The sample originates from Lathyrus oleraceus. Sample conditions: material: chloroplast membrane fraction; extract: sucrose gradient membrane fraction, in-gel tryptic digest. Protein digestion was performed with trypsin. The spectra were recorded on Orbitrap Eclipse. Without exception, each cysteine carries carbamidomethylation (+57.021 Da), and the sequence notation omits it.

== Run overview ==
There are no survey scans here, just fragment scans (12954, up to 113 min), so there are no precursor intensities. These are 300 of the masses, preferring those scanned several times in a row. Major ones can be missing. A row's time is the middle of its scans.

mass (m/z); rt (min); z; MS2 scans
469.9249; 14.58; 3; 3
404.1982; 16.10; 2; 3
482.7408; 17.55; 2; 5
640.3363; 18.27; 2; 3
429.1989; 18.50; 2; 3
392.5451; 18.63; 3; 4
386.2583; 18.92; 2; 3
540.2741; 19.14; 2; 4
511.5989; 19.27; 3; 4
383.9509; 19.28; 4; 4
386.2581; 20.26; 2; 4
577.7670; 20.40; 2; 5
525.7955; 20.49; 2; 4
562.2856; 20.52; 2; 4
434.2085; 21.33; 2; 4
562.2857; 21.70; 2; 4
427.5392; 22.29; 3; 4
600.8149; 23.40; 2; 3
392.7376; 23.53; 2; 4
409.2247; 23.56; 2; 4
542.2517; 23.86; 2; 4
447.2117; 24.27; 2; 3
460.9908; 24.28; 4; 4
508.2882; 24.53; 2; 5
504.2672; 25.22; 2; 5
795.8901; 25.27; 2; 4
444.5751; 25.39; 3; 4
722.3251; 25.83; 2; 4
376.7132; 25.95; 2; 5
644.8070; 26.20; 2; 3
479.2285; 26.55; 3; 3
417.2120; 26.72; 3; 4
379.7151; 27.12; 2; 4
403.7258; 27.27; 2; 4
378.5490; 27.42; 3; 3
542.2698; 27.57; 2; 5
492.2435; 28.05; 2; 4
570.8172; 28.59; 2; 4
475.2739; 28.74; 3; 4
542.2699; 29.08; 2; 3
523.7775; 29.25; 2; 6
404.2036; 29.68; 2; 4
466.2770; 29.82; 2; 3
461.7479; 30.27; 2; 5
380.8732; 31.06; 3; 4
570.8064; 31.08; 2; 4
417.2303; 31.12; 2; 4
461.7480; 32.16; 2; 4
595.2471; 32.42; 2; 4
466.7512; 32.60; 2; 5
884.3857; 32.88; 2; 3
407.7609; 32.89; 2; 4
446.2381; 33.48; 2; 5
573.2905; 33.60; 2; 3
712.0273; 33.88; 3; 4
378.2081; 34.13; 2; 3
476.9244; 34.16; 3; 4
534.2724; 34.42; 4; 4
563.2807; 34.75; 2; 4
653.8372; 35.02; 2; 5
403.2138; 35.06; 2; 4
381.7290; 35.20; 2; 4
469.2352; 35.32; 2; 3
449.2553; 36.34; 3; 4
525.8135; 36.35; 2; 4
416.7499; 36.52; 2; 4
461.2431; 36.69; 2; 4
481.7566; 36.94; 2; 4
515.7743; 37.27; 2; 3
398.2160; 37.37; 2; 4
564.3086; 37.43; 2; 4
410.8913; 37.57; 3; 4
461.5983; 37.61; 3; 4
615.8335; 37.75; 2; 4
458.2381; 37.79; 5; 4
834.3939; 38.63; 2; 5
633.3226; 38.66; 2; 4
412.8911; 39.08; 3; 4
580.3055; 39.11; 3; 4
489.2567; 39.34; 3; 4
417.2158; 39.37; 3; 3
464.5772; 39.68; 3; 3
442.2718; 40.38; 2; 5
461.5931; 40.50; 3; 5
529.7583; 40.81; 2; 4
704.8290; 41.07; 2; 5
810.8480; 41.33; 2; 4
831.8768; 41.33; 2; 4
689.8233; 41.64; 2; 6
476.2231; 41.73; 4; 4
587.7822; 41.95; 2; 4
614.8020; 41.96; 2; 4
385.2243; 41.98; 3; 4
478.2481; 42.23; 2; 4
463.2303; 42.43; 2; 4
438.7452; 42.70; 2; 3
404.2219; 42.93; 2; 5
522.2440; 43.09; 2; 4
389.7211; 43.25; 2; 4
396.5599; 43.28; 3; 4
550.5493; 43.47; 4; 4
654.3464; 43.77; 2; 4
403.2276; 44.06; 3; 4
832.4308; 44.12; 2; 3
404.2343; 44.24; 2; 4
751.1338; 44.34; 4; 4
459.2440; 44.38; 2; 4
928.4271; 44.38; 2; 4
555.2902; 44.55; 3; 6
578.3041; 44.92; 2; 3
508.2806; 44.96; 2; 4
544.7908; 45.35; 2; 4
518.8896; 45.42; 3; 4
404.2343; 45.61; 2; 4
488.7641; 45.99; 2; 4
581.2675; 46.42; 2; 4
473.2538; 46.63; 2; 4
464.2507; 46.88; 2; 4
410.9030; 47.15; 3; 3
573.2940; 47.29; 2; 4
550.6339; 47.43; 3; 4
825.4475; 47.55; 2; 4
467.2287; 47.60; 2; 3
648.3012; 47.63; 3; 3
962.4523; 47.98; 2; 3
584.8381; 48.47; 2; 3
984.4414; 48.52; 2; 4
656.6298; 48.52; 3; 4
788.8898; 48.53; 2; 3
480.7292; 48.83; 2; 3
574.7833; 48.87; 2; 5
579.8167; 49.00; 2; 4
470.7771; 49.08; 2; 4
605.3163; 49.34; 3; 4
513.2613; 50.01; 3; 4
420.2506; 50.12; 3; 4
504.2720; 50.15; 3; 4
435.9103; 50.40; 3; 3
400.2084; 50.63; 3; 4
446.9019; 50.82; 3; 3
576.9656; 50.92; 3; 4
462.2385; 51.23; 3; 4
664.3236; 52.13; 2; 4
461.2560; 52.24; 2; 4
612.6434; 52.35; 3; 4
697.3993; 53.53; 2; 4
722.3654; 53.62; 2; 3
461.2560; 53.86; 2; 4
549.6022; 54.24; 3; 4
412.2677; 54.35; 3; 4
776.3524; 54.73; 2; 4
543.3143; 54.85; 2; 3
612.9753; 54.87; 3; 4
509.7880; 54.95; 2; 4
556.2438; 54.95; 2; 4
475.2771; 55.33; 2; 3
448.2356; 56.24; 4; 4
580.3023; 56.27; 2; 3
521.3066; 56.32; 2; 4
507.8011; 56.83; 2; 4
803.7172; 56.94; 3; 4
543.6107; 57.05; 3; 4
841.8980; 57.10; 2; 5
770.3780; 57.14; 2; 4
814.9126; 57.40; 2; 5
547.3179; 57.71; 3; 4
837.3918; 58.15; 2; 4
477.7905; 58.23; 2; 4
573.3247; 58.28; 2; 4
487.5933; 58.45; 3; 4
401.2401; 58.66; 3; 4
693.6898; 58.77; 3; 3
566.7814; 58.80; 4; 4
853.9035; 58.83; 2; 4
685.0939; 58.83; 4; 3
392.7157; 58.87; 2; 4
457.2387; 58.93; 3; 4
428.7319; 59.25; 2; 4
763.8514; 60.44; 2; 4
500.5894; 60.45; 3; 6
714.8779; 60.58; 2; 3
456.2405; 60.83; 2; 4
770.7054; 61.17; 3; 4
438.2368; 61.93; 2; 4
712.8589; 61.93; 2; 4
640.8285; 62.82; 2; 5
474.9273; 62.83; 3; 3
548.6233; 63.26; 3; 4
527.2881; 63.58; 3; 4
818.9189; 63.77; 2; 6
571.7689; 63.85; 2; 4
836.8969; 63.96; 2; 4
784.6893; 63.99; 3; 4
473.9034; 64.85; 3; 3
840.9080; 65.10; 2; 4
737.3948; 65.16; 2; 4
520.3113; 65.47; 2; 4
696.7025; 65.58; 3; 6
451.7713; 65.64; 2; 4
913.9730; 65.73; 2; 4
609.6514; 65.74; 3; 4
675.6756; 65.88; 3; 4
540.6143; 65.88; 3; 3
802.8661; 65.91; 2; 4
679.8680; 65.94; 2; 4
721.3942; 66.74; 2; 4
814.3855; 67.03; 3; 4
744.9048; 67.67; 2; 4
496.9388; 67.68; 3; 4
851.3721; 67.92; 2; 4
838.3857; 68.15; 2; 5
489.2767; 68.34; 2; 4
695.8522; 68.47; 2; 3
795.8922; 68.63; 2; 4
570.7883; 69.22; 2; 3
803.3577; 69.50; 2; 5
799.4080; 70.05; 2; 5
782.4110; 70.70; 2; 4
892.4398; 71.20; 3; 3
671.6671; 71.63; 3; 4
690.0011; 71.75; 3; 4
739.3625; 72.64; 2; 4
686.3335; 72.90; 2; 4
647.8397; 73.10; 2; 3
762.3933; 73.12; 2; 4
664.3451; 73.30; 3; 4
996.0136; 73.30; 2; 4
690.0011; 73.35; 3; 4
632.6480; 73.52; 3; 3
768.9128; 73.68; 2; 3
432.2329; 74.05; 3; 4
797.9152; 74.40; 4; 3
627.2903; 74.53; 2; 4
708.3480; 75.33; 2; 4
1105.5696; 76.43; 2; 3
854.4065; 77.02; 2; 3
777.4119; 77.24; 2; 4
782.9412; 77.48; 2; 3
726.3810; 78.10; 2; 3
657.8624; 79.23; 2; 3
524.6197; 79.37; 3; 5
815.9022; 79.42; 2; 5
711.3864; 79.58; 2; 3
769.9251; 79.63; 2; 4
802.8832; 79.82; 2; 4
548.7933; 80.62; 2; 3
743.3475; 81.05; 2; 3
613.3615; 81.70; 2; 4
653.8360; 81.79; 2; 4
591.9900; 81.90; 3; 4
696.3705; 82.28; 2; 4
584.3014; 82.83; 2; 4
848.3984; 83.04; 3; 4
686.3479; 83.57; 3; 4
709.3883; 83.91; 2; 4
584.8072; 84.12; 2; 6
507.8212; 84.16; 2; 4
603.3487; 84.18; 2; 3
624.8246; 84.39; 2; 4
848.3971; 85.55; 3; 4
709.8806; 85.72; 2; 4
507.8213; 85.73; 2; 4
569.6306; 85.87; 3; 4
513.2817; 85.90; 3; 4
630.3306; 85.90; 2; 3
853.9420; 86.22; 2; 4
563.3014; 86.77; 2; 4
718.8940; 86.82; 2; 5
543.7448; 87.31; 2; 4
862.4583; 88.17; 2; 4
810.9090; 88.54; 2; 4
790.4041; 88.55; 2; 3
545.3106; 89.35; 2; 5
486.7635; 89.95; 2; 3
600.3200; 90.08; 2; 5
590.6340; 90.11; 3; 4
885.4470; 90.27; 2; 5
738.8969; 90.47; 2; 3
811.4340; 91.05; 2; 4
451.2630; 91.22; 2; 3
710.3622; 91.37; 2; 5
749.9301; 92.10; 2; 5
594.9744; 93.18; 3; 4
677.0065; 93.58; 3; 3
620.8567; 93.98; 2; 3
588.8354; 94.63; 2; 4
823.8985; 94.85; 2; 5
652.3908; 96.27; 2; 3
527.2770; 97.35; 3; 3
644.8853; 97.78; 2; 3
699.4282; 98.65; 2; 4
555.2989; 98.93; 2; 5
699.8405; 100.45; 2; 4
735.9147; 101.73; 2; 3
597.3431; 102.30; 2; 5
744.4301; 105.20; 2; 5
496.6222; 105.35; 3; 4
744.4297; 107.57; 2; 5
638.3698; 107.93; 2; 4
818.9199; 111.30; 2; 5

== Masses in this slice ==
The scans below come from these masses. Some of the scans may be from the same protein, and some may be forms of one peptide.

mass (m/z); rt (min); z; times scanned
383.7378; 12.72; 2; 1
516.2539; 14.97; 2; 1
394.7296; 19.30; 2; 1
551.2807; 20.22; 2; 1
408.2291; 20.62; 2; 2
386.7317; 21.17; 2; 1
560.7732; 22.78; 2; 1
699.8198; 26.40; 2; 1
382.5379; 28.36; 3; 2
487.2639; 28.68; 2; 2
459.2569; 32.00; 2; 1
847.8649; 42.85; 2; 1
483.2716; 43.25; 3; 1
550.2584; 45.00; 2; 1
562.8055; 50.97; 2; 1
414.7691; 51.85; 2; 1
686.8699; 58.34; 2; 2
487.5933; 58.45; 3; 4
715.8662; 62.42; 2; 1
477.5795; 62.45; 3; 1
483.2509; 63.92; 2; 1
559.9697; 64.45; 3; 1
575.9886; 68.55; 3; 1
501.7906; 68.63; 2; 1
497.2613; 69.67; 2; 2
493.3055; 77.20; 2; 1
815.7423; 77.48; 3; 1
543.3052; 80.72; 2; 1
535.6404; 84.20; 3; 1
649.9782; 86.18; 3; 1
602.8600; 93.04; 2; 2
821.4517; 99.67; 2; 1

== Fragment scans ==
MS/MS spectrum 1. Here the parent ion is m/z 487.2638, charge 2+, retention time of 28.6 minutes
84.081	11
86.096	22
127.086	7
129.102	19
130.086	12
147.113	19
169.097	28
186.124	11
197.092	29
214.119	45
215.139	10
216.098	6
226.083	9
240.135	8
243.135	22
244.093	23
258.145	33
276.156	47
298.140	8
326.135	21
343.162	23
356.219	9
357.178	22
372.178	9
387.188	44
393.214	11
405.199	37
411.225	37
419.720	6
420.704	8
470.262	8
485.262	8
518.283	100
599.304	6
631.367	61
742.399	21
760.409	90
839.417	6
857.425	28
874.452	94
Assignment: VNELLEEK [secure]
What each peak is:
imm(K-NH3): 84.081
imm(L/I): 86.096
y1-H2O: 129.102
y1-NH3: 130.086
y1: 147.113
a2: 186.124
b2-NH3: 197.092
b2: 214.119
int(EL-CO): 215.139
int(NE-CO): 216.098
int(NE-H2O): 226.083
int(EL): 243.135
int(NE): 244.093
y2-H2O: 258.145
y2: 276.156
b3-NH3: 326.135
b3: 343.162
int(ELL): 356.219
int(NEL): 357.178
int(LEE): 372.178
y3-H2O: 387.188
y3: 405.199
int(NELL): 470.262
int(ELLE): 485.262
y4: 518.283
y5: 631.367
y6-H2O: 742.399
y6: 760.409
y7-NH3: 857.425
y7: 874.452

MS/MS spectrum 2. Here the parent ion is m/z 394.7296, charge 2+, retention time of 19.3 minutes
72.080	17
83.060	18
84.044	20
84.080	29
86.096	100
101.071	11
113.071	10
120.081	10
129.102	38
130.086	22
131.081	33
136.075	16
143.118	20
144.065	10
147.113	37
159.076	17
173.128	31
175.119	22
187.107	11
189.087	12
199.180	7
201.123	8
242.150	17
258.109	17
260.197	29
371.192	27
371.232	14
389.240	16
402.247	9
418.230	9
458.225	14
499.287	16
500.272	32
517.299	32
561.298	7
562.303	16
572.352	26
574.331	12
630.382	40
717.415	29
Assignment: ASLQEIK [secure]
What each peak is:
imm(E-H2O): 84.044
imm(K-NH3): 84.080
imm(L/I): 86.096
imm(Q): 101.071
y1-H2O: 129.102
y1-NH3: 130.086
a2: 131.081
y1: 147.113
b2: 159.076
int(SL-CO): 173.128
int(SL): 201.123
int(LQ): 242.150
int(QE): 258.109
y2: 260.197
int(LQE): 371.192
y3-H2O: 371.232
y3: 389.240
int(SLQE): 458.225
y4-H2O: 499.287
y4-NH3: 500.272
y4: 517.299
y5: 630.382
y6: 717.415

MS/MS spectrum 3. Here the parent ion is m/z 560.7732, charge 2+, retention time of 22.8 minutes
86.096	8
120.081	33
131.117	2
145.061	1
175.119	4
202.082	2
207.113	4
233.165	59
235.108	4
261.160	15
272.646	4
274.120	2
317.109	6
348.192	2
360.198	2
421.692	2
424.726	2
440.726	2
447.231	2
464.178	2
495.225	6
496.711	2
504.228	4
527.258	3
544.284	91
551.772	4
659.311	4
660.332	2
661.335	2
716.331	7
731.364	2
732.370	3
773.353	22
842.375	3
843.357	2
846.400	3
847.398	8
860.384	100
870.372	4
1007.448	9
Assignment: LFSGGDPSGQR [secure]
What each peak is:
imm(L/I): 86.096
imm(F): 120.081
int(SG): 145.061
y1: 175.119
int(SGG): 202.082
int(FS-CO): 207.113
a2: 233.165
int(FS): 235.108
b2: 261.160
y5 2+: 272.646
int(SGGD): 317.109
b3: 348.192
y3: 360.198
y9-H2O 2+: 421.692
y4: 447.231
y10-H2O 2+: 495.225
y10 2+: 504.228
y5-NH3: 527.258
y5: 544.284
parent-H2O 2+: 551.772
y6: 659.311
y7: 716.331
y8: 773.353
y9-H2O: 842.375
y9-NH3: 843.357
y9: 860.384
y10: 1007.448

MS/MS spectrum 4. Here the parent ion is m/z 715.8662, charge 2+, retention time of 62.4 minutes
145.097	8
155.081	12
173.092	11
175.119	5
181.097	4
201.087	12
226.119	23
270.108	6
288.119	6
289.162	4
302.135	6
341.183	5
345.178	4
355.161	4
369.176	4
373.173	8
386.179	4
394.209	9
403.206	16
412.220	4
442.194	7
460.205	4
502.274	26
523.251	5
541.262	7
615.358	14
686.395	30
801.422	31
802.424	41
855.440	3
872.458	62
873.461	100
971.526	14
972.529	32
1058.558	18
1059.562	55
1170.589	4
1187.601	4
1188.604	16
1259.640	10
Assignment: ATAESVADAIVNNR [secure]
What each peak is:
a2: 145.097
b2-H2O: 155.081
b2: 173.092
y1: 175.119
int(AE): 201.087
b3-H2O: 226.119
int(AES-H2O): 270.108
int(AES): 288.119
y2: 289.162
int(TAE): 302.135
a4: 345.178
b4-H2O: 355.161
b4: 373.173
y3-NH3: 386.179
y3: 403.206
b5-H2O: 442.194
b5: 460.205
y4: 502.274
b6-H2O: 541.262
y5: 615.358
y6: 686.395
y7: 801.422
y8-NH3: 855.440
y8: 872.458
y9: 971.526
y10: 1058.558
y11: 1187.601

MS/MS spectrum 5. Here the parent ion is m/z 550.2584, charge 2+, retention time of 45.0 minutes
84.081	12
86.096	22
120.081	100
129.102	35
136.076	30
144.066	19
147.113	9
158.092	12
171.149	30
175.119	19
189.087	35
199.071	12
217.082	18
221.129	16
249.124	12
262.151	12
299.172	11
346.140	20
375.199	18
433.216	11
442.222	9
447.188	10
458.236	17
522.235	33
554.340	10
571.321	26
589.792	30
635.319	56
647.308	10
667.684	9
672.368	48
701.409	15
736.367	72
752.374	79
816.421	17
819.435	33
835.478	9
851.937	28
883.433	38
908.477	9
Assignment: DTFTLM[Oxidation]AER [secure]
What each peak is:
imm(L/I): 86.096
imm(F): 120.081
y1-NH3: 158.092
y1: 175.119
a2: 189.087
b2-H2O: 199.071
b2: 217.082
int(TF-CO): 221.129
int(TF): 249.124
b3-H2O: 346.140
y3: 375.199
y7-H2O 2+: 433.216
y7 2+: 442.222
b4-H2O: 447.188
y4-CH4SO: 458.236
y4: 522.235
y5-CH4SO: 571.321
y5: 635.319
y6-CH4SO: 672.368
y6: 736.367
y7-CH4SO: 819.435
y7: 883.433

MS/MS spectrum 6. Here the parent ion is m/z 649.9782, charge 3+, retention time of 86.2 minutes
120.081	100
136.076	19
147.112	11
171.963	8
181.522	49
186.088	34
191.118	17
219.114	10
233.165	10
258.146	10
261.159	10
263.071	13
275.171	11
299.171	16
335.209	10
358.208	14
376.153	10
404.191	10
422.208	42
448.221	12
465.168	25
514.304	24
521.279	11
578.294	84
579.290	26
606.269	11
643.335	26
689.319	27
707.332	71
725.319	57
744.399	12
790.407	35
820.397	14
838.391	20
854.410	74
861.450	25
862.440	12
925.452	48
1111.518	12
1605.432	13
Assignment: TTM[Oxidation]DLFLGQAFEGVM[Oxidation]QK [secure]
What each peak is:
imm(F): 120.081
y1: 147.112
int(GQ): 186.088
int(AF-CO): 191.118
int(AF): 219.114
int(LF-CO): 233.165
y2-NH3: 258.146
int(LF): 261.159
int(M[Oxidation]D): 263.071
y2: 275.171
int(LGQ): 299.171
y3-CH4SO: 358.208
int(M[Oxidation]DL): 376.153
int(GQAF): 404.191
y3: 422.208
b4: 465.168
y4: 521.279
y5: 578.294
y6-H2O: 689.319
y6: 707.332
b6: 725.319
y7-CH4SO: 790.407
b7-H2O: 820.397
b7: 838.391
y7: 854.410
y8-CH4SO: 861.450
y8: 925.452

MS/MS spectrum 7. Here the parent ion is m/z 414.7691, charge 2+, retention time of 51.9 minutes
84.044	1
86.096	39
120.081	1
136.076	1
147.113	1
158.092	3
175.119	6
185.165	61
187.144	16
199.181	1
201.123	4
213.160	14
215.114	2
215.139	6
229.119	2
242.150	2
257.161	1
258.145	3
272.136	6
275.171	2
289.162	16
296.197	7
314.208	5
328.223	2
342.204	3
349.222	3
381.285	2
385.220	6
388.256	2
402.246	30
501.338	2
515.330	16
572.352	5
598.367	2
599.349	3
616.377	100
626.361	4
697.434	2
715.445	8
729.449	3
Assignment: LVTLLGGR [secure]
What each peak is:
imm(L/I): 86.096
y1-NH3: 158.092
y1: 175.119
a2: 185.165
int(TL-CO): 187.144
int(VT): 201.123
b2: 213.160
y2-NH3: 215.114
int(TL): 215.139
y3-NH3: 272.136
y3: 289.162
b3-H2O: 296.197
b3: 314.208
int(TLL): 328.223
y7-H2O 2+: 349.222
y4-NH3: 385.220
y4: 402.246
y5: 515.330
y6-H2O: 598.367
y6-NH3: 599.349
y6: 616.377
y7-H2O: 697.434
y7: 715.445

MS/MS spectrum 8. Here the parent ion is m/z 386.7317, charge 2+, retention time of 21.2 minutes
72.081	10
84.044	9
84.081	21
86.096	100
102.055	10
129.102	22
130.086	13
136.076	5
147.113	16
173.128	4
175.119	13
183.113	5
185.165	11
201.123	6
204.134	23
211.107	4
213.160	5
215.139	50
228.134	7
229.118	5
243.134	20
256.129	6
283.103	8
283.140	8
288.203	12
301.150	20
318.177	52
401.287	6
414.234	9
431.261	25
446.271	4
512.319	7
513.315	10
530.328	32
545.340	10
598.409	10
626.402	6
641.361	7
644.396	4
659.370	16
Assignment: LEVINGK [secure]
What each peak is:
imm(V): 72.081
imm(E-H2O): 84.044
imm(K-NH3): 84.081
imm(L/I): 86.096
imm(E): 102.055
y1-H2O: 129.102
y1-NH3: 130.086
y1: 147.113
int(VI-CO): 185.165
int(EV-CO): 201.123
y2: 204.134
int(EV-H2O): 211.107
int(VI): 213.160
a2: 215.139
int(IN): 228.134
int(EV): 229.118
b2: 243.134
y3-NH3: 301.150
y3: 318.177
y4-NH3: 414.234
y4: 431.261
y5: 530.328
y6-H2O: 641.361
y6: 659.370

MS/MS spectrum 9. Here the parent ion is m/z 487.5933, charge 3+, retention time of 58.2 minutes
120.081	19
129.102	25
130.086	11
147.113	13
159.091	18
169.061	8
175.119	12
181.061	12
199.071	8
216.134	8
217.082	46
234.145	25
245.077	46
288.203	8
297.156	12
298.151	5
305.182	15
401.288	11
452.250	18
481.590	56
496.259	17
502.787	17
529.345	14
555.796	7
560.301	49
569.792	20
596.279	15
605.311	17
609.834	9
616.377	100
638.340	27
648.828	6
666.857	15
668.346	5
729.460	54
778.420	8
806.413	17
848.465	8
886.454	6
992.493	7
Assignment: QGGVDRPLWFASK [secure]
What each peak is:
imm(F): 120.081
y1-H2O: 129.102
y1-NH3: 130.086
y1: 147.113
imm(W): 159.091
b2-NH3: 169.061
y2-H2O: 216.134
y2: 234.145
b6-H2O 2+: 298.151
y3: 305.182
y4: 452.250
parent-H2O 3+: 481.590
b9-H2O 2+: 496.259
y8 2+: 502.787
y9 2+: 560.301
b10-H2O 2+: 569.792
b6-NH3: 596.279
b11-H2O 2+: 605.311
y10 2+: 609.834
b12-H2O 2+: 648.828
y12 2+: 666.857
b8-NH3: 806.413
y7: 848.465
b9-NH3: 992.493

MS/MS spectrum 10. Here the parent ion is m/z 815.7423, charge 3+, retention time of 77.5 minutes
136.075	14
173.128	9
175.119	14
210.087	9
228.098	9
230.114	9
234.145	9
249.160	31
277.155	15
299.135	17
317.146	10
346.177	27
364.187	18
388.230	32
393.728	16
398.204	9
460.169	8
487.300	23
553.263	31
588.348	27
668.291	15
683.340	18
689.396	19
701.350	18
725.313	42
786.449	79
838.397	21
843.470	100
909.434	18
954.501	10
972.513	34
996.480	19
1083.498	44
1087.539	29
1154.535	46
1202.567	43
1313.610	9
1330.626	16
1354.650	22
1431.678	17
Assignment: GTSAVEGVVTLTQDDEGPTTVNVR [secure]
What each peak is:
y1: 175.119
b3-H2O: 228.098
int(TQ): 230.114
b4-H2O: 299.135
b4: 317.146
y3: 388.230
y7 2+: 393.728
b5-H2O: 398.204
int(TQDD): 460.169
y4: 487.300
y5: 588.348
b8-H2O: 683.340
y6: 689.396
b8: 701.350
y7: 786.449
y8: 843.470
y9-H2O: 954.501
y9: 972.513
y10: 1087.539
y11: 1202.567
y12-NH3: 1313.610
y12: 1330.626
y13: 1431.678

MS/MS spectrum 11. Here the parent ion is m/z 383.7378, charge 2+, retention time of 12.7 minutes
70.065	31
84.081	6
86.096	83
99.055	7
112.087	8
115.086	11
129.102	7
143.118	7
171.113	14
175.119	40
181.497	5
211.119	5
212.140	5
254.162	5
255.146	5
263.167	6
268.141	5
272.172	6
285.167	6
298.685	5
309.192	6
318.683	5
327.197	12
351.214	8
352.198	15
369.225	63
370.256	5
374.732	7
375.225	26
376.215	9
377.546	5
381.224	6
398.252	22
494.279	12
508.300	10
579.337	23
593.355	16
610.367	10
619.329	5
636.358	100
Assignment: LGARPPR [secure]
What each peak is:
imm(P): 70.065
imm(L/I): 86.096
imm(R-NH3): 112.087
a2: 143.118
b2: 171.113
y1: 175.119
y2-H2O: 254.162
y2-NH3: 255.146
y4 2+: 263.167
y2: 272.172
int(GAR): 285.167
y5 2+: 298.685
y6-NH3 2+: 318.683
y6 2+: 327.197
y3-H2O: 351.214
y3-NH3: 352.198
y3: 369.225
a4: 370.256
parent-H2O 2+: 374.732
parent-NH3 2+: 375.225
b4-NH3: 381.224
b4: 398.252
y4-NH3: 508.300
y5-NH3: 579.337
y6-NH3: 636.358

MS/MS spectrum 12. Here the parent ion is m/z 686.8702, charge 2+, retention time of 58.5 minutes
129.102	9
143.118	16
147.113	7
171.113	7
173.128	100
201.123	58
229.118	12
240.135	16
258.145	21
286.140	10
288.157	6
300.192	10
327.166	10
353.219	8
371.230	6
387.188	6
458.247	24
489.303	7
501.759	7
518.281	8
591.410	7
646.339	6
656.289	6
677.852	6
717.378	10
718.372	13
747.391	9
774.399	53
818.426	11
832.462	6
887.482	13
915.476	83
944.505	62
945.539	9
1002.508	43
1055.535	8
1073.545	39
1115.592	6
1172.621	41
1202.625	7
Assignment: TVVEGLGAQLEEK [secure]
What each peak is:
y1-H2O: 129.102
y1: 147.113
a2: 173.128
b2: 201.123
int(VE): 229.118
y2-H2O: 258.145
int(VEG): 286.140
b3: 300.192
y3-H2O: 387.188
y4: 518.281
y5: 646.339
y6: 717.378
y7: 774.399
y8: 887.482
y9: 944.505
y10-H2O: 1055.535
y10: 1073.545
y11: 1172.621
Likely co-fragmented peptide: GLSLSPAEETQLK, 2+, precursor 686.87. Ions: b2 171.113, b4 371.230, y4 489.303, y6 747.391, y7 818.426, y8 915.476, y9 1002.508, y10 1115.592, y11 1202.625

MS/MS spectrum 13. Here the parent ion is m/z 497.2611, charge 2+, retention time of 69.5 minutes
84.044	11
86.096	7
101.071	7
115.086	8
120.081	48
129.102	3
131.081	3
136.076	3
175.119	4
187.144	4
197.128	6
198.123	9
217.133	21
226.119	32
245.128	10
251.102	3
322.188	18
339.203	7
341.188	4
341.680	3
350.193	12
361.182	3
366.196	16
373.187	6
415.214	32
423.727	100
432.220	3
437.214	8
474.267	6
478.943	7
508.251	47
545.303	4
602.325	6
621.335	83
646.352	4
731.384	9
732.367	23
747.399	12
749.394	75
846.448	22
Assignment: FPQLADRF [secure]
What each peak is:
imm(Q-NH3): 84.044
imm(L/I): 86.096
imm(Q): 101.071
imm(F): 120.081
int(PQ-CO): 198.123
a2: 217.133
int(PQ): 226.119
b2: 245.128
y2: 322.188
int(PQL): 339.203
y6-H2O 2+: 366.196
b3: 373.187
y7-NH3 2+: 415.214
y7 2+: 423.727
y3: 437.214
y4: 508.251
y5: 621.335
y6-H2O: 731.384
y6-NH3: 732.367
y6: 749.394
y7: 846.448

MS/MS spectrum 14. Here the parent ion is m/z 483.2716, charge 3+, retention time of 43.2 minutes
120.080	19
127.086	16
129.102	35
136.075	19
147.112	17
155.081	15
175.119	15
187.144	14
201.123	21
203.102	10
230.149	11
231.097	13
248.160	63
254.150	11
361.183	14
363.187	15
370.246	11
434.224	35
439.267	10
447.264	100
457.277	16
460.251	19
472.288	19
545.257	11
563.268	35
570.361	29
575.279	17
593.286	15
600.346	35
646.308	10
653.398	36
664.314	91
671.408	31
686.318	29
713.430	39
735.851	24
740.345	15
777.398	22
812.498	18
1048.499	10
Assignment: KQLSLTLTEADTK [secure]
What each peak is:
b2-H2O 2+: 120.080
y1-H2O: 129.102
y1: 147.112
int(LS): 201.123
int(TE-CO): 203.102
y2-H2O: 230.149
int(TE): 231.097
y2: 248.160
y3: 363.187
b3: 370.246
y4: 434.224
b4-H2O: 439.267
b4: 457.277
y5-H2O: 545.257
y5: 563.268
b5: 570.361
y6-H2O: 646.308
b6-H2O: 653.398
y6: 664.314
b6: 671.408
y7: 777.398

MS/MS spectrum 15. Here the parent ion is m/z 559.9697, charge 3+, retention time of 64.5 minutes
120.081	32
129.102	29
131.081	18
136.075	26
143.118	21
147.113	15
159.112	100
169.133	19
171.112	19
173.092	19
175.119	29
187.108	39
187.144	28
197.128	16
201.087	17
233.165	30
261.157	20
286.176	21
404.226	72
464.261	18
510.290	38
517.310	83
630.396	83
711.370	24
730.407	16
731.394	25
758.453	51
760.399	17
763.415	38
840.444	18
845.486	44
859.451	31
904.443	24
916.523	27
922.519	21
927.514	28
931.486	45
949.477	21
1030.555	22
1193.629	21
Assignment: SVVAQYNASQLITQR [secure]
What each peak is:
imm(Y): 136.075
int(VA-CO): 143.118
a2: 159.112
int(VA): 171.112
y1: 175.119
b2: 187.108
b3: 286.176
y3: 404.226
y4: 517.310
y5: 630.396
y6: 758.453
y7: 845.486
y8: 916.523
y10: 1193.629

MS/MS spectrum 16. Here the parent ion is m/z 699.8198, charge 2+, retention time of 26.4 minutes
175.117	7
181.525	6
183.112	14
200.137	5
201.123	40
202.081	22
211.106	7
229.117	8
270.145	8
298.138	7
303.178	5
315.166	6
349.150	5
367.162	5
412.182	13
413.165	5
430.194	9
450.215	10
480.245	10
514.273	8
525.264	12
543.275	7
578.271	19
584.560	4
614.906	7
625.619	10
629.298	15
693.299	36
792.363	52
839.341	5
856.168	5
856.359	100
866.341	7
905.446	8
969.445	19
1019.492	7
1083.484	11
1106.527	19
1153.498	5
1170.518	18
Assignment: EVSNIYDQM[Oxidation]QR [secure]
What each peak is:
y1: 175.117
a2: 201.123
int(SN): 202.081
b2-H2O: 211.106
b2: 229.117
b3-H2O: 298.138
y2: 303.178
int(SNI): 315.166
b4-H2O: 412.182
b4-NH3: 413.165
b4: 430.194
y3: 450.215
y4-CH4SO: 514.273
b5-H2O: 525.264
b5: 543.275
y4: 578.271
y5-CH4SO: 629.298
y5: 693.299
y6-CH4SO: 792.363
y6-NH3: 839.341
y6: 856.359
y7-CH4SO: 905.446
y7: 969.445
y8-CH4SO: 1019.492
y8: 1083.484
y9-CH4SO: 1106.527
y9-NH3: 1153.498
y9: 1170.518

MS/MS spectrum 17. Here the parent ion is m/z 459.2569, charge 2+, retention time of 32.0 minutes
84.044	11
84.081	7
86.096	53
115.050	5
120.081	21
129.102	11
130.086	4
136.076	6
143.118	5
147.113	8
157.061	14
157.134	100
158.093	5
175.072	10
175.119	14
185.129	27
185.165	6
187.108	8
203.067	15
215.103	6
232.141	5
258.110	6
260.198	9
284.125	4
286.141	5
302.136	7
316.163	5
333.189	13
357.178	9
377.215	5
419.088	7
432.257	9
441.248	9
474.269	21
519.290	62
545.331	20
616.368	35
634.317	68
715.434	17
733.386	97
Assignment: AIVDSVTGR [secure]
What each peak is:
imm(L/I): 86.096
a2: 157.134
y1-NH3: 158.093
y1: 175.119
b2: 185.129
int(SV): 187.108
int(VD): 215.103
y2: 232.141
y3-NH3: 316.163
y3: 333.189
y4: 432.257
y5: 519.290
y6: 634.317
y7: 733.386
Likely co-fragmented peptide: SDVAGEVLK, 2+, precursor 459.25. Ions: y1 147.113, b2 203.067, y2 260.198, b3 302.136, y5 545.331, y6 616.368, y7 715.434

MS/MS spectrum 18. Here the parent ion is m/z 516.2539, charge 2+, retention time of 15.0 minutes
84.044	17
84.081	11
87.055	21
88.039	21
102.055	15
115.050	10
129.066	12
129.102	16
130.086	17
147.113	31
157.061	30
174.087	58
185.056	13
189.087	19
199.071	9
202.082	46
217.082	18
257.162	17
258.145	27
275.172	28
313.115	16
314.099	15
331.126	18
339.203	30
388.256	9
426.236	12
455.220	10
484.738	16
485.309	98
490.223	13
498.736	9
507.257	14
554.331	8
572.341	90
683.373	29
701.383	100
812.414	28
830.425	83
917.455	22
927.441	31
Assignment: NSEESPLQK [secure]
What each peak is:
imm(E-H2O): 84.044
imm(K-NH3): 84.081
a1: 87.055
imm(E): 102.055
y1-H2O: 129.102
y1-NH3: 130.086
y1: 147.113
a2: 174.087
b2-NH3: 185.056
int(SE-CO): 189.087
int(SE-H2O): 199.071
b2: 202.082
int(SE): 217.082
y2-H2O: 257.162
y2-NH3: 258.145
y2: 275.172
b3-H2O: 313.115
b3-NH3: 314.099
b3: 331.126
int(PLQ): 339.203
y3: 388.256
int(SPLQ): 426.236
y4: 485.309
y5-H2O: 554.331
y5: 572.341
y6-H2O: 683.373
y6: 701.383
y7-H2O: 812.414
y7: 830.425
y8: 917.455

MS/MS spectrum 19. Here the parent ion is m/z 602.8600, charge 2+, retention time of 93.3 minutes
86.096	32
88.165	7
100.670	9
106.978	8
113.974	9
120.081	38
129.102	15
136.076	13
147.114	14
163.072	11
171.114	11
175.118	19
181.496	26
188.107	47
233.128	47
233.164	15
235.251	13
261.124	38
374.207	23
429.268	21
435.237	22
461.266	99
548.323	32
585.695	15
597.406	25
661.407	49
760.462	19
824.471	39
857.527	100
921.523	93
Assignment: LGLPYLLIM[Oxidation]R [secure]
What each peak is:
imm(L/I): 86.096
imm(Y): 136.076
b2: 171.114
y1: 175.118
int(PY-CO): 233.128
int(PY): 261.124
int(LPY): 374.207
y7-CH4SO 2+: 429.268
y3: 435.237
y7 2+: 461.266
y4: 548.323
y5-CH4SO: 597.406
y5: 661.407
y6: 824.471
y7-CH4SO: 857.527
y7: 921.523

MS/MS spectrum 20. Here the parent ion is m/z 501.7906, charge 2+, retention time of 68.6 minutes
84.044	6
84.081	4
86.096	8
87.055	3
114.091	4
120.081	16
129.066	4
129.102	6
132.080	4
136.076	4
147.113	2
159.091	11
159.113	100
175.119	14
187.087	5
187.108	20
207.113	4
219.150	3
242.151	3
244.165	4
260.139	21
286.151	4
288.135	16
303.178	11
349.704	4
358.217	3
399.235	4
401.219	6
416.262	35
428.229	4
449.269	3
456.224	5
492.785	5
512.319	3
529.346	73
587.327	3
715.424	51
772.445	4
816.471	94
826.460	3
Assignment: SVTWLLQR [secure]
What each peak is:
imm(Q-NH3): 84.044
imm(L/I): 86.096
imm(W): 159.091
a2: 159.113
y1: 175.119
b2: 187.108
int(LQ): 242.151
int(TW-CO): 260.139
y2-NH3: 286.151
int(TW): 288.135
y2: 303.178
y5-NH3 2+: 349.704
y5 2+: 358.217
y3-NH3: 399.235
int(TWL): 401.219
y3: 416.262
y7-H2O 2+: 449.269
b4-H2O: 456.224
parent-H2O 2+: 492.785
y4-NH3: 512.319
y4: 529.346
y5: 715.424
y6: 816.471

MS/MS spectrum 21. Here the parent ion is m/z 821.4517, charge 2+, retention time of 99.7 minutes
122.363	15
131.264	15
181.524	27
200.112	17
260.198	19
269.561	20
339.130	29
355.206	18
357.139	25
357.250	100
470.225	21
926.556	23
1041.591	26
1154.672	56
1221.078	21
Assignment: ADTSILDEDLLVPLK [probable]
What each peak is:
y2: 260.198
b4-H2O: 357.139
y3: 357.250
b5-H2O: 470.225
y8: 926.556
y9: 1041.591
y10: 1154.672

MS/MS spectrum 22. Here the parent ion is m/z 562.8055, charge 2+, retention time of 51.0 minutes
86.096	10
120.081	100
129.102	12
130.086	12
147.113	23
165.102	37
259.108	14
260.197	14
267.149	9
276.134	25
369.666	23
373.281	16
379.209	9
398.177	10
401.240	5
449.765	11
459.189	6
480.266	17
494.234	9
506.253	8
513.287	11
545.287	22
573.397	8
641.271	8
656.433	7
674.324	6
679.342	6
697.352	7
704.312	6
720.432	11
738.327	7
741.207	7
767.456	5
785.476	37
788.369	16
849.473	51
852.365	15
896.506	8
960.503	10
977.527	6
Assignment: FQEM[Oxidation]TVLLK [secure]
What each peak is:
imm(L/I): 86.096
imm(F): 120.081
y1-H2O: 129.102
y1-NH3: 130.086
y1: 147.113
b2-NH3: 259.108
y2: 260.197
b2: 276.134
y3: 373.281
y8-H2O 2+: 480.266
y5: 573.397
y6-CH4SO: 656.433
y6: 720.432
y7-CH4SO: 785.476
y7: 849.473
y8: 977.527
Likely co-fragmented peptide: GQGGPGGPGGLGGPM[Oxidation]DFGR, 3+, precursor 562.93. Ions: y3 379.209, y4 494.234, y5 641.271, y6 738.327, y8 852.365

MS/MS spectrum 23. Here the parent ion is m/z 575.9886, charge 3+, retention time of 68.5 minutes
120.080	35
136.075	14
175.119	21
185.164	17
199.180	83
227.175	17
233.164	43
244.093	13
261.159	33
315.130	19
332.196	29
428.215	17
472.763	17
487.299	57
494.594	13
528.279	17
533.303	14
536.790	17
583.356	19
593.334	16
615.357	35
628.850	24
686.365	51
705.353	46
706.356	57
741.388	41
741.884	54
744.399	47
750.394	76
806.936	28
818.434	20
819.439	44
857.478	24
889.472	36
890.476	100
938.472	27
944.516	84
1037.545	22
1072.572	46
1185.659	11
Assignment: LLQDALQSLEQPSKR [secure]
What each peak is:
y1: 175.119
a2: 199.180
b2: 227.175
int(QD): 244.093
int(QDA): 315.130
int(LQDA): 428.215
y8 2+: 472.763
y4: 487.299
y9-NH3 2+: 528.279
y9 2+: 536.790
y10 2+: 593.334
y5: 615.357
y11 2+: 628.850
y12 2+: 686.365
y13-H2O 2+: 741.388
y13-NH3 2+: 741.884
y6: 744.399
y13 2+: 750.394
y14 2+: 806.936
y7: 857.478
y8: 944.516
y9: 1072.572
y10: 1185.659

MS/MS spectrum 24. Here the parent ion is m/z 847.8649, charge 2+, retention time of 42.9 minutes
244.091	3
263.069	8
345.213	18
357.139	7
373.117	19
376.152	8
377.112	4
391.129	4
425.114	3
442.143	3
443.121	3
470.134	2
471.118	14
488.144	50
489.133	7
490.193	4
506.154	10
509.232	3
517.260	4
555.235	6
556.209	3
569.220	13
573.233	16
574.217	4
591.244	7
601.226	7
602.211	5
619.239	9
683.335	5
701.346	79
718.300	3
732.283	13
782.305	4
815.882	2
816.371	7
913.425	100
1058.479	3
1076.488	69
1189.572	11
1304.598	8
Assignment: ENM[Oxidation]DIYPDPSGDPTK [secure]
What each peak is:
b2: 244.091
int(M[Oxidation]D): 263.069
y3: 345.213
int(DPSG): 357.139
b3-H2O: 373.117
int(M[Oxidation]DI): 376.152
int(NM[Oxidation]D): 377.112
b3: 391.129
b4-H2O: 488.144
b4-NH3: 489.133
int(NM[Oxidation]DI): 490.193
b4: 506.154
y5: 517.260
int(PDPSGD): 569.220
a5: 591.244
b5-H2O: 601.226
b5-NH3: 602.211
b5: 619.239
y7-H2O: 683.335
y7: 701.346
b6-CH4SO: 718.300
b6: 782.305
y8: 816.371
y9: 913.425
y10-H2O: 1058.479
y10: 1076.488
y11: 1189.572
y12: 1304.598

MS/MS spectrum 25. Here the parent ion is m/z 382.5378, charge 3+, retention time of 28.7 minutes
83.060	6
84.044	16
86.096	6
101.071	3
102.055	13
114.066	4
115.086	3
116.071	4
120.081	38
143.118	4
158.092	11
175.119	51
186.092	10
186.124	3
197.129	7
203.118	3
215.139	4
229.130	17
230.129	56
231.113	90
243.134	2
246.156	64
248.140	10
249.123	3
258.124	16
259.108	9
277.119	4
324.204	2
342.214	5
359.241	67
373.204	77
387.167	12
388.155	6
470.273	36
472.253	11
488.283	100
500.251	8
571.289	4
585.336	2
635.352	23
Assignment: SVMDKLPEAR [favoured]
What each peak is:
imm(E-H2O): 84.044
imm(L/I): 86.096
imm(E): 102.055
y1-NH3: 158.092
y1: 175.119
y2-NH3: 229.130
y2: 246.156
y4: 472.253
y5: 585.336

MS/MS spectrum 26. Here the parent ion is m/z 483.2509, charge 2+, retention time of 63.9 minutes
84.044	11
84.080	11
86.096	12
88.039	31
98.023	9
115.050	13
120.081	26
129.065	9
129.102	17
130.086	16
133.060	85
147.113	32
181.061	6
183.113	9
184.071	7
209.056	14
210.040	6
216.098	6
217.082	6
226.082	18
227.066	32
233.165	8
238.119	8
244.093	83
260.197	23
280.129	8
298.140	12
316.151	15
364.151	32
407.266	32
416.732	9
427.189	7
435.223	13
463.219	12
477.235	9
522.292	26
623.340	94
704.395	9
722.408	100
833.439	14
Assignment: DQVTDFLK [secure]
What each peak is:
imm(Q-NH3): 84.044
imm(K-NH3): 84.080
imm(L/I): 86.096
a1: 88.039
imm(F): 120.081
y1-H2O: 129.102
y1-NH3: 130.086
y1: 147.113
a2: 216.098
int(TD): 217.082
b2-H2O: 226.082
b2-NH3: 227.066
b2: 244.093
y2: 260.197
int(VTD-H2O): 298.140
int(VTD): 316.151
int(TDF): 364.151
y3: 407.266
y7-H2O 2+: 416.732
int(VTDF): 463.219
int(TDFL): 477.235
y4: 522.292
y5: 623.340
y6-H2O: 704.395
y6: 722.408
y7-NH3: 833.439

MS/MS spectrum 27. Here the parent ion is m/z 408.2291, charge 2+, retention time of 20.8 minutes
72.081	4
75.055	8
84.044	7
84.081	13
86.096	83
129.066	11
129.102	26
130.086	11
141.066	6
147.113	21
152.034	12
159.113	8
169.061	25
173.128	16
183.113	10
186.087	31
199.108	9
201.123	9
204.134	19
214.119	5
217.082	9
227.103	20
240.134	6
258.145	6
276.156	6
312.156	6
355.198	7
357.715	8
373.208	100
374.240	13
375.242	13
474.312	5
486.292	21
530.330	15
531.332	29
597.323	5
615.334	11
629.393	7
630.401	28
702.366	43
Assignment: LSELPEK [secure]
What each peak is:
imm(E-H2O): 84.044
imm(K-NH3): 84.081
imm(L/I): 86.096
y1-H2O: 129.102
y1-NH3: 130.086
y1: 147.113
a2: 173.128
b2-H2O: 183.113
int(PE-CO): 199.108
b2: 201.123
int(SE): 217.082
int(PE): 227.103
y2-H2O: 258.145
y2: 276.156
b3-H2O: 312.156
y3-H2O: 355.198
y3: 373.208
y4: 486.292
y5-H2O: 597.323
y5: 615.334
y6: 702.366

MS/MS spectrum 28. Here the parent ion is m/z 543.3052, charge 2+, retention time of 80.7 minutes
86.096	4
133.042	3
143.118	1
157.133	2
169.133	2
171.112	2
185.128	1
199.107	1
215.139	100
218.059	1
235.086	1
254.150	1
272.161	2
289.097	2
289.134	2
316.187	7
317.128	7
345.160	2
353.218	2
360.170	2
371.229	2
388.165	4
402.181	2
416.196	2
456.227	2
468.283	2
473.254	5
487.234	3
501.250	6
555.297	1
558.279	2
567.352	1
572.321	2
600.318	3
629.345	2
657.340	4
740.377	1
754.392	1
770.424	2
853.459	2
Assignment: LACGVVGLTPV [secure]
What each peak is:
imm(L/I): 86.096
imm(C(cam)): 133.042
int(GL-CO): 143.118
a2: 157.133
int(GL): 171.112
b2: 185.128
int(TP): 199.107
y2: 215.139
int(CG): 218.059
int(GLT-H2O): 254.150
int(GLT): 272.161
int(ACG): 289.097
y3: 316.187
int(CGV): 317.128
b3: 345.160
int(VGLT): 371.229
int(ACGV): 388.165
b4: 402.181
int(CGVV): 416.196
y5-H2O: 468.283
a5: 473.254
b5: 501.250
y6-H2O: 567.352
a6: 572.321
b6: 600.318
a7: 629.345
b7: 657.340
b8: 770.424
b9-H2O: 853.459

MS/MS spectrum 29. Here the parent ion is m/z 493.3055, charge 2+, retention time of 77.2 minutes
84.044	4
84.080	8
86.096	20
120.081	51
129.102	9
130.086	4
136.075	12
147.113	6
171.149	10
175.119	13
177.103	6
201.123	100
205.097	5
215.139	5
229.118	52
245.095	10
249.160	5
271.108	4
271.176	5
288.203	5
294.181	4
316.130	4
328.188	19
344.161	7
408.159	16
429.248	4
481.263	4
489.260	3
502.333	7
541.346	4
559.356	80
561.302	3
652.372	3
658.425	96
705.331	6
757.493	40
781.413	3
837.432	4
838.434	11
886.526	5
Assignment: DLVVGTLIR [secure]
What each peak is:
imm(L/I): 86.096
y1: 175.119
a2: 201.123
int(TL): 215.139
b2: 229.118
y2-NH3: 271.176
y2: 288.203
b3: 328.188
y4: 502.333
y5-H2O: 541.346
y5: 559.356
y6: 658.425
y7: 757.493

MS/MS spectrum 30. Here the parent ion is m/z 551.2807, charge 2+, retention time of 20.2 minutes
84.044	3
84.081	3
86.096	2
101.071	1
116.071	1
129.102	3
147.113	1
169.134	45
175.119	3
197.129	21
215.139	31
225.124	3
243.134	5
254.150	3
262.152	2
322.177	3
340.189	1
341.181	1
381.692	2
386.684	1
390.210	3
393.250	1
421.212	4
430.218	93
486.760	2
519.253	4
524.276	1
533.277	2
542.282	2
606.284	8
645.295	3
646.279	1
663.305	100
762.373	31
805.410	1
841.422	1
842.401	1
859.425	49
Assignment: ELPVGSEQSR [secure]
What each peak is:
imm(E-H2O): 84.044
imm(L/I): 86.096
imm(Q): 101.071
int(PV-CO): 169.134
y1: 175.119
int(PV): 197.129
a2: 215.139
b2-H2O: 225.124
b2: 243.134
int(PVG): 254.150
y2: 262.152
b3-H2O: 322.177
b3: 340.189
int(PVGS): 341.181
y7 2+: 381.692
y3: 390.210
y8-H2O 2+: 421.212
y8 2+: 430.218
y9 2+: 486.760
y4: 519.253
y5: 606.284
y6-H2O: 645.295
y6-NH3: 646.279
y6: 663.305
y7: 762.373
y8-H2O: 841.422
y8-NH3: 842.401
y8: 859.425

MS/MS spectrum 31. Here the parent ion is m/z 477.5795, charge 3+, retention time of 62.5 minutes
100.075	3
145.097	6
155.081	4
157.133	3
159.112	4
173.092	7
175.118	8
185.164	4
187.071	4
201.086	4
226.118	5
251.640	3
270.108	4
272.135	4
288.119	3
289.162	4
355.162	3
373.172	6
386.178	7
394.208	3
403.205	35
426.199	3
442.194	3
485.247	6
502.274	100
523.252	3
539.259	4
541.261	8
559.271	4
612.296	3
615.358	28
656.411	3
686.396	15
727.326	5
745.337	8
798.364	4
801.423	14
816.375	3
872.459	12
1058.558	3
Same neutral mass as scan 4, at another charge and at about the same time. The peaks in common include that scan's y2, y3, y4, y5, y6, y7, y8 and y10.
Assignment: ATAESVADAIVNNR [secure]
What each peak is:
a2: 145.097
b2-H2O: 155.081
b2: 173.092
y1: 175.118
int(AD): 187.071
int(AE): 201.086
b3-H2O: 226.118
y4 2+: 251.640
int(AES-H2O): 270.108
y2-NH3: 272.135
int(AES): 288.119
y2: 289.162
b4-H2O: 355.162
b4: 373.172
y3-NH3: 386.178
y3: 403.205
b5-H2O: 442.194
y4-NH3: 485.247
y4: 502.274
b6-H2O: 541.261
b6: 559.271
b7-H2O: 612.296
y5: 615.358
y6: 686.396
b8-H2O: 727.326
b8: 745.337
b9-H2O: 798.364
y7: 801.423
b9: 816.375
y8: 872.459
y10: 1058.558

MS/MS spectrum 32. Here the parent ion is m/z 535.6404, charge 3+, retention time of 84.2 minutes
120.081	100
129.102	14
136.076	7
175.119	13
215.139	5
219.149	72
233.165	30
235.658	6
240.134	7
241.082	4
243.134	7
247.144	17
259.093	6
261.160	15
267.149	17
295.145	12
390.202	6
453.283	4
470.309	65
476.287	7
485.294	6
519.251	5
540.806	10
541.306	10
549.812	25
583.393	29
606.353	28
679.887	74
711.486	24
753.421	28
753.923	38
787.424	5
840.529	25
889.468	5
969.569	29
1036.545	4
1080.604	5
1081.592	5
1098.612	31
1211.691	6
Assignment: VFFLEEEKLPVVR [secure]
What each peak is:
imm(F): 120.081
y1: 175.119
int(LE-CO): 215.139
a2: 219.149
int(FL-CO): 233.165
y4 2+: 235.658
int(EE-H2O): 241.082
int(LE): 243.134
b2: 247.144
int(EE): 259.093
int(FL): 261.160
int(FF-CO): 267.149
int(FF): 295.145
int(FLE): 390.202
y4-NH3: 453.283
y4: 470.309
y8-H2O 2+: 476.287
y8 2+: 485.294
y9-H2O 2+: 540.806
y9-H2O 2+ 13C: 541.306
y9 2+: 549.812
y5: 583.393
y10 2+: 606.353
y11 2+: 679.887
y6: 711.486
y12 2+: 753.421
y12 2+ 13C: 753.923
y7: 840.529
y8: 969.569
y9-H2O: 1080.604
y9-NH3: 1081.592
y9: 1098.612
y10: 1211.691

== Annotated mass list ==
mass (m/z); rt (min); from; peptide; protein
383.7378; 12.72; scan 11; LGARPPR; ATP-dependent zinc metalloprotease FTSH 7 (A0A9D5BFK3)
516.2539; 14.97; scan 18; NSEESPLQK; AB hydrolase-1 domain-containing protein (A0A9D5AN98)
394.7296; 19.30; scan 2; ASLQEIK; protein-serine/threonine phosphatase (A0A9D5AF47)
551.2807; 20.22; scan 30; ELPVGSEQSR; rps4
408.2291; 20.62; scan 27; LSELPEK; Ubiquitin-like protease family profile domain-containing protein (A0A9D4W1D4)
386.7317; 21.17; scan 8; LEVINGK; Nuclear transport factor 2 domain-containing protein (A0A9D4Y338)
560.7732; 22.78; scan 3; LFSGGDPSGQR; GST N-terminal domain-containing protein (A0A9D5B978)
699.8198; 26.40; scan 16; EVSNIYDQM[Oxidation]QR; Pentatricopeptide repeat-containing protein (A0A9D5A8F1)
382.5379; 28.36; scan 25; SVMDKLPEAR (uncertain); Sulfoquinovosyl transferase sqd2 (A0A9D4VZ11), if the peptide is right
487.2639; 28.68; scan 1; VNELLEEK; AtTam37 zinc finger domain-containing protein (A0A9D4WZA6)
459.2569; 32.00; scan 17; AIVDSVTGR; peptidyl-tRNA hydrolase (A0A9D5ACT9)
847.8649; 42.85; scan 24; ENM[Oxidation]DIYPDPSGDPTK; AT1G65230-like protein (A0A9D4XWK2)
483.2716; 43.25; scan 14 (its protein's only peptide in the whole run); KQLSLTLTEADTK; Uncharacterized protein (A0A9D4VHR2) (rests on one peptide)
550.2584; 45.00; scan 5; DTFTLM[Oxidation]AER; Pentatricopeptide repeat-containing protein (A0A9D5A8F1)
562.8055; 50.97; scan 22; FQEM[Oxidation]TVLLK; AtTam37 zinc finger domain-containing protein (A0A9D4WZA6)
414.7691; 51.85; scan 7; LVTLLGGR; ATP-dependent zinc metalloprotease FTSH 7 (A0A9D5BFK3)
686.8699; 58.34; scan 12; TVVEGLGAQLEEK; ATP-dependent zinc metalloprotease FTSH 7 (A0A9D5BFK3)
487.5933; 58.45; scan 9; QGGVDRPLWFASK; lhca3
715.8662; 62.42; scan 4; ATAESVADAIVNNR; AtTam37 zinc finger domain-containing protein (A0A9D4WZA6)
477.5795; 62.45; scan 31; ATAESVADAIVNNR; AtTam37 zinc finger domain-containing protein (A0A9D4WZA6)
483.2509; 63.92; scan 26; DQVTDFLK; AB hydrolase-1 domain-containing protein (A0A9D5AN98)
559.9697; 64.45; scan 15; SVVAQYNASQLITQR; Prohibitin (A0A9D4VPM9)
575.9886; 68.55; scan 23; LLQDALQSLEQPSKR; 16S rRNA processing protein RimM (A0A9D4ZU32)
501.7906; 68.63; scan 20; SVTWLLQR; Nuclear transport factor 2 domain-containing protein (A0A9D4Y338)
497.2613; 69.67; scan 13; FPQLADRF; Nuclear transport factor 2 domain-containing protein (A0A9D4Y338)
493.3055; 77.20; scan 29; DLVVGTLIR; Pentatricopeptide repeat-containing protein (A0A9D5A8F1)
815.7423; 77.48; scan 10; GTSAVEGVVTLTQDDEGPTTVNVR; SODCP
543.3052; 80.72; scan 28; LACGVVGLTPV; SODCP
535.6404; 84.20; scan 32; VFFLEEEKLPVVR; 16S rRNA processing protein RimM (A0A9D4ZU32)
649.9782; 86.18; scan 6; TTM[Oxidation]DLFLGQAFEGVM[Oxidation]QK; NAD(P)H dehydrogenase subunit CRR3, chloroplastic (A0A9D4W570)
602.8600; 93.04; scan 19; LGLPYLLIM[Oxidation]R; Ascorbate transporter (A0A9D4XX09)
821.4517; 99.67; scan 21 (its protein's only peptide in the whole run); ADTSILDEDLLVPLK; Selenoprotein O (A0A9D5ABR3) (rests on one peptide)

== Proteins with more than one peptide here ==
- Scans 1, 4, 22 and 31: 3 peptides of AtTam37 zinc finger domain-containing protein (KIW84_056790, A0A9D4WZA6). These scans cover residues 134-147, 347-355 and 378-385 of its 472 residues.
- Scans 5, 16 and 29: 3 peptides of Pentatricopeptide repeat-containing protein (KIW84_066295, A0A9D5A8F1). These scans cover residues 140-148, 304-312 and 333-343 of its 583 residues.
- Scans 7, 11 and 12: 3 peptides of ATP-dependent zinc metalloprotease FTSH 7 (KIW84_011674, A0A9D5BFK3). These scans cover residues 352-358, 647-654 and 750-762 of its 801 residues.
- Scans 8, 13 and 20: 3 peptides of Nuclear transport factor 2 domain-containing protein (KIW84_035797, A0A9D4Y338). These scans cover residues 174-180 and 206-221 of its 221 residues.
- Scans 10 and 28: 2 peptides of Superoxide dismutase [Cu-Zn], chloroplastic (SODCP, P11964). These scans cover residues 59-82 and 192-202 of its 202 residues.
- Scans 18 and 26: 2 peptides of AB hydrolase-1 domain-containing protein (KIW84_042865, A0A9D5AN98). These scans cover residues 155-162 and 213-221 of its 376 residues.
- Scans 23 and 32: 2 peptides of 16S rRNA processing protein RimM (KIW84_071706, A0A9D4ZU32). These scans cover residues 371-385 and 555-567 of its 733 residues.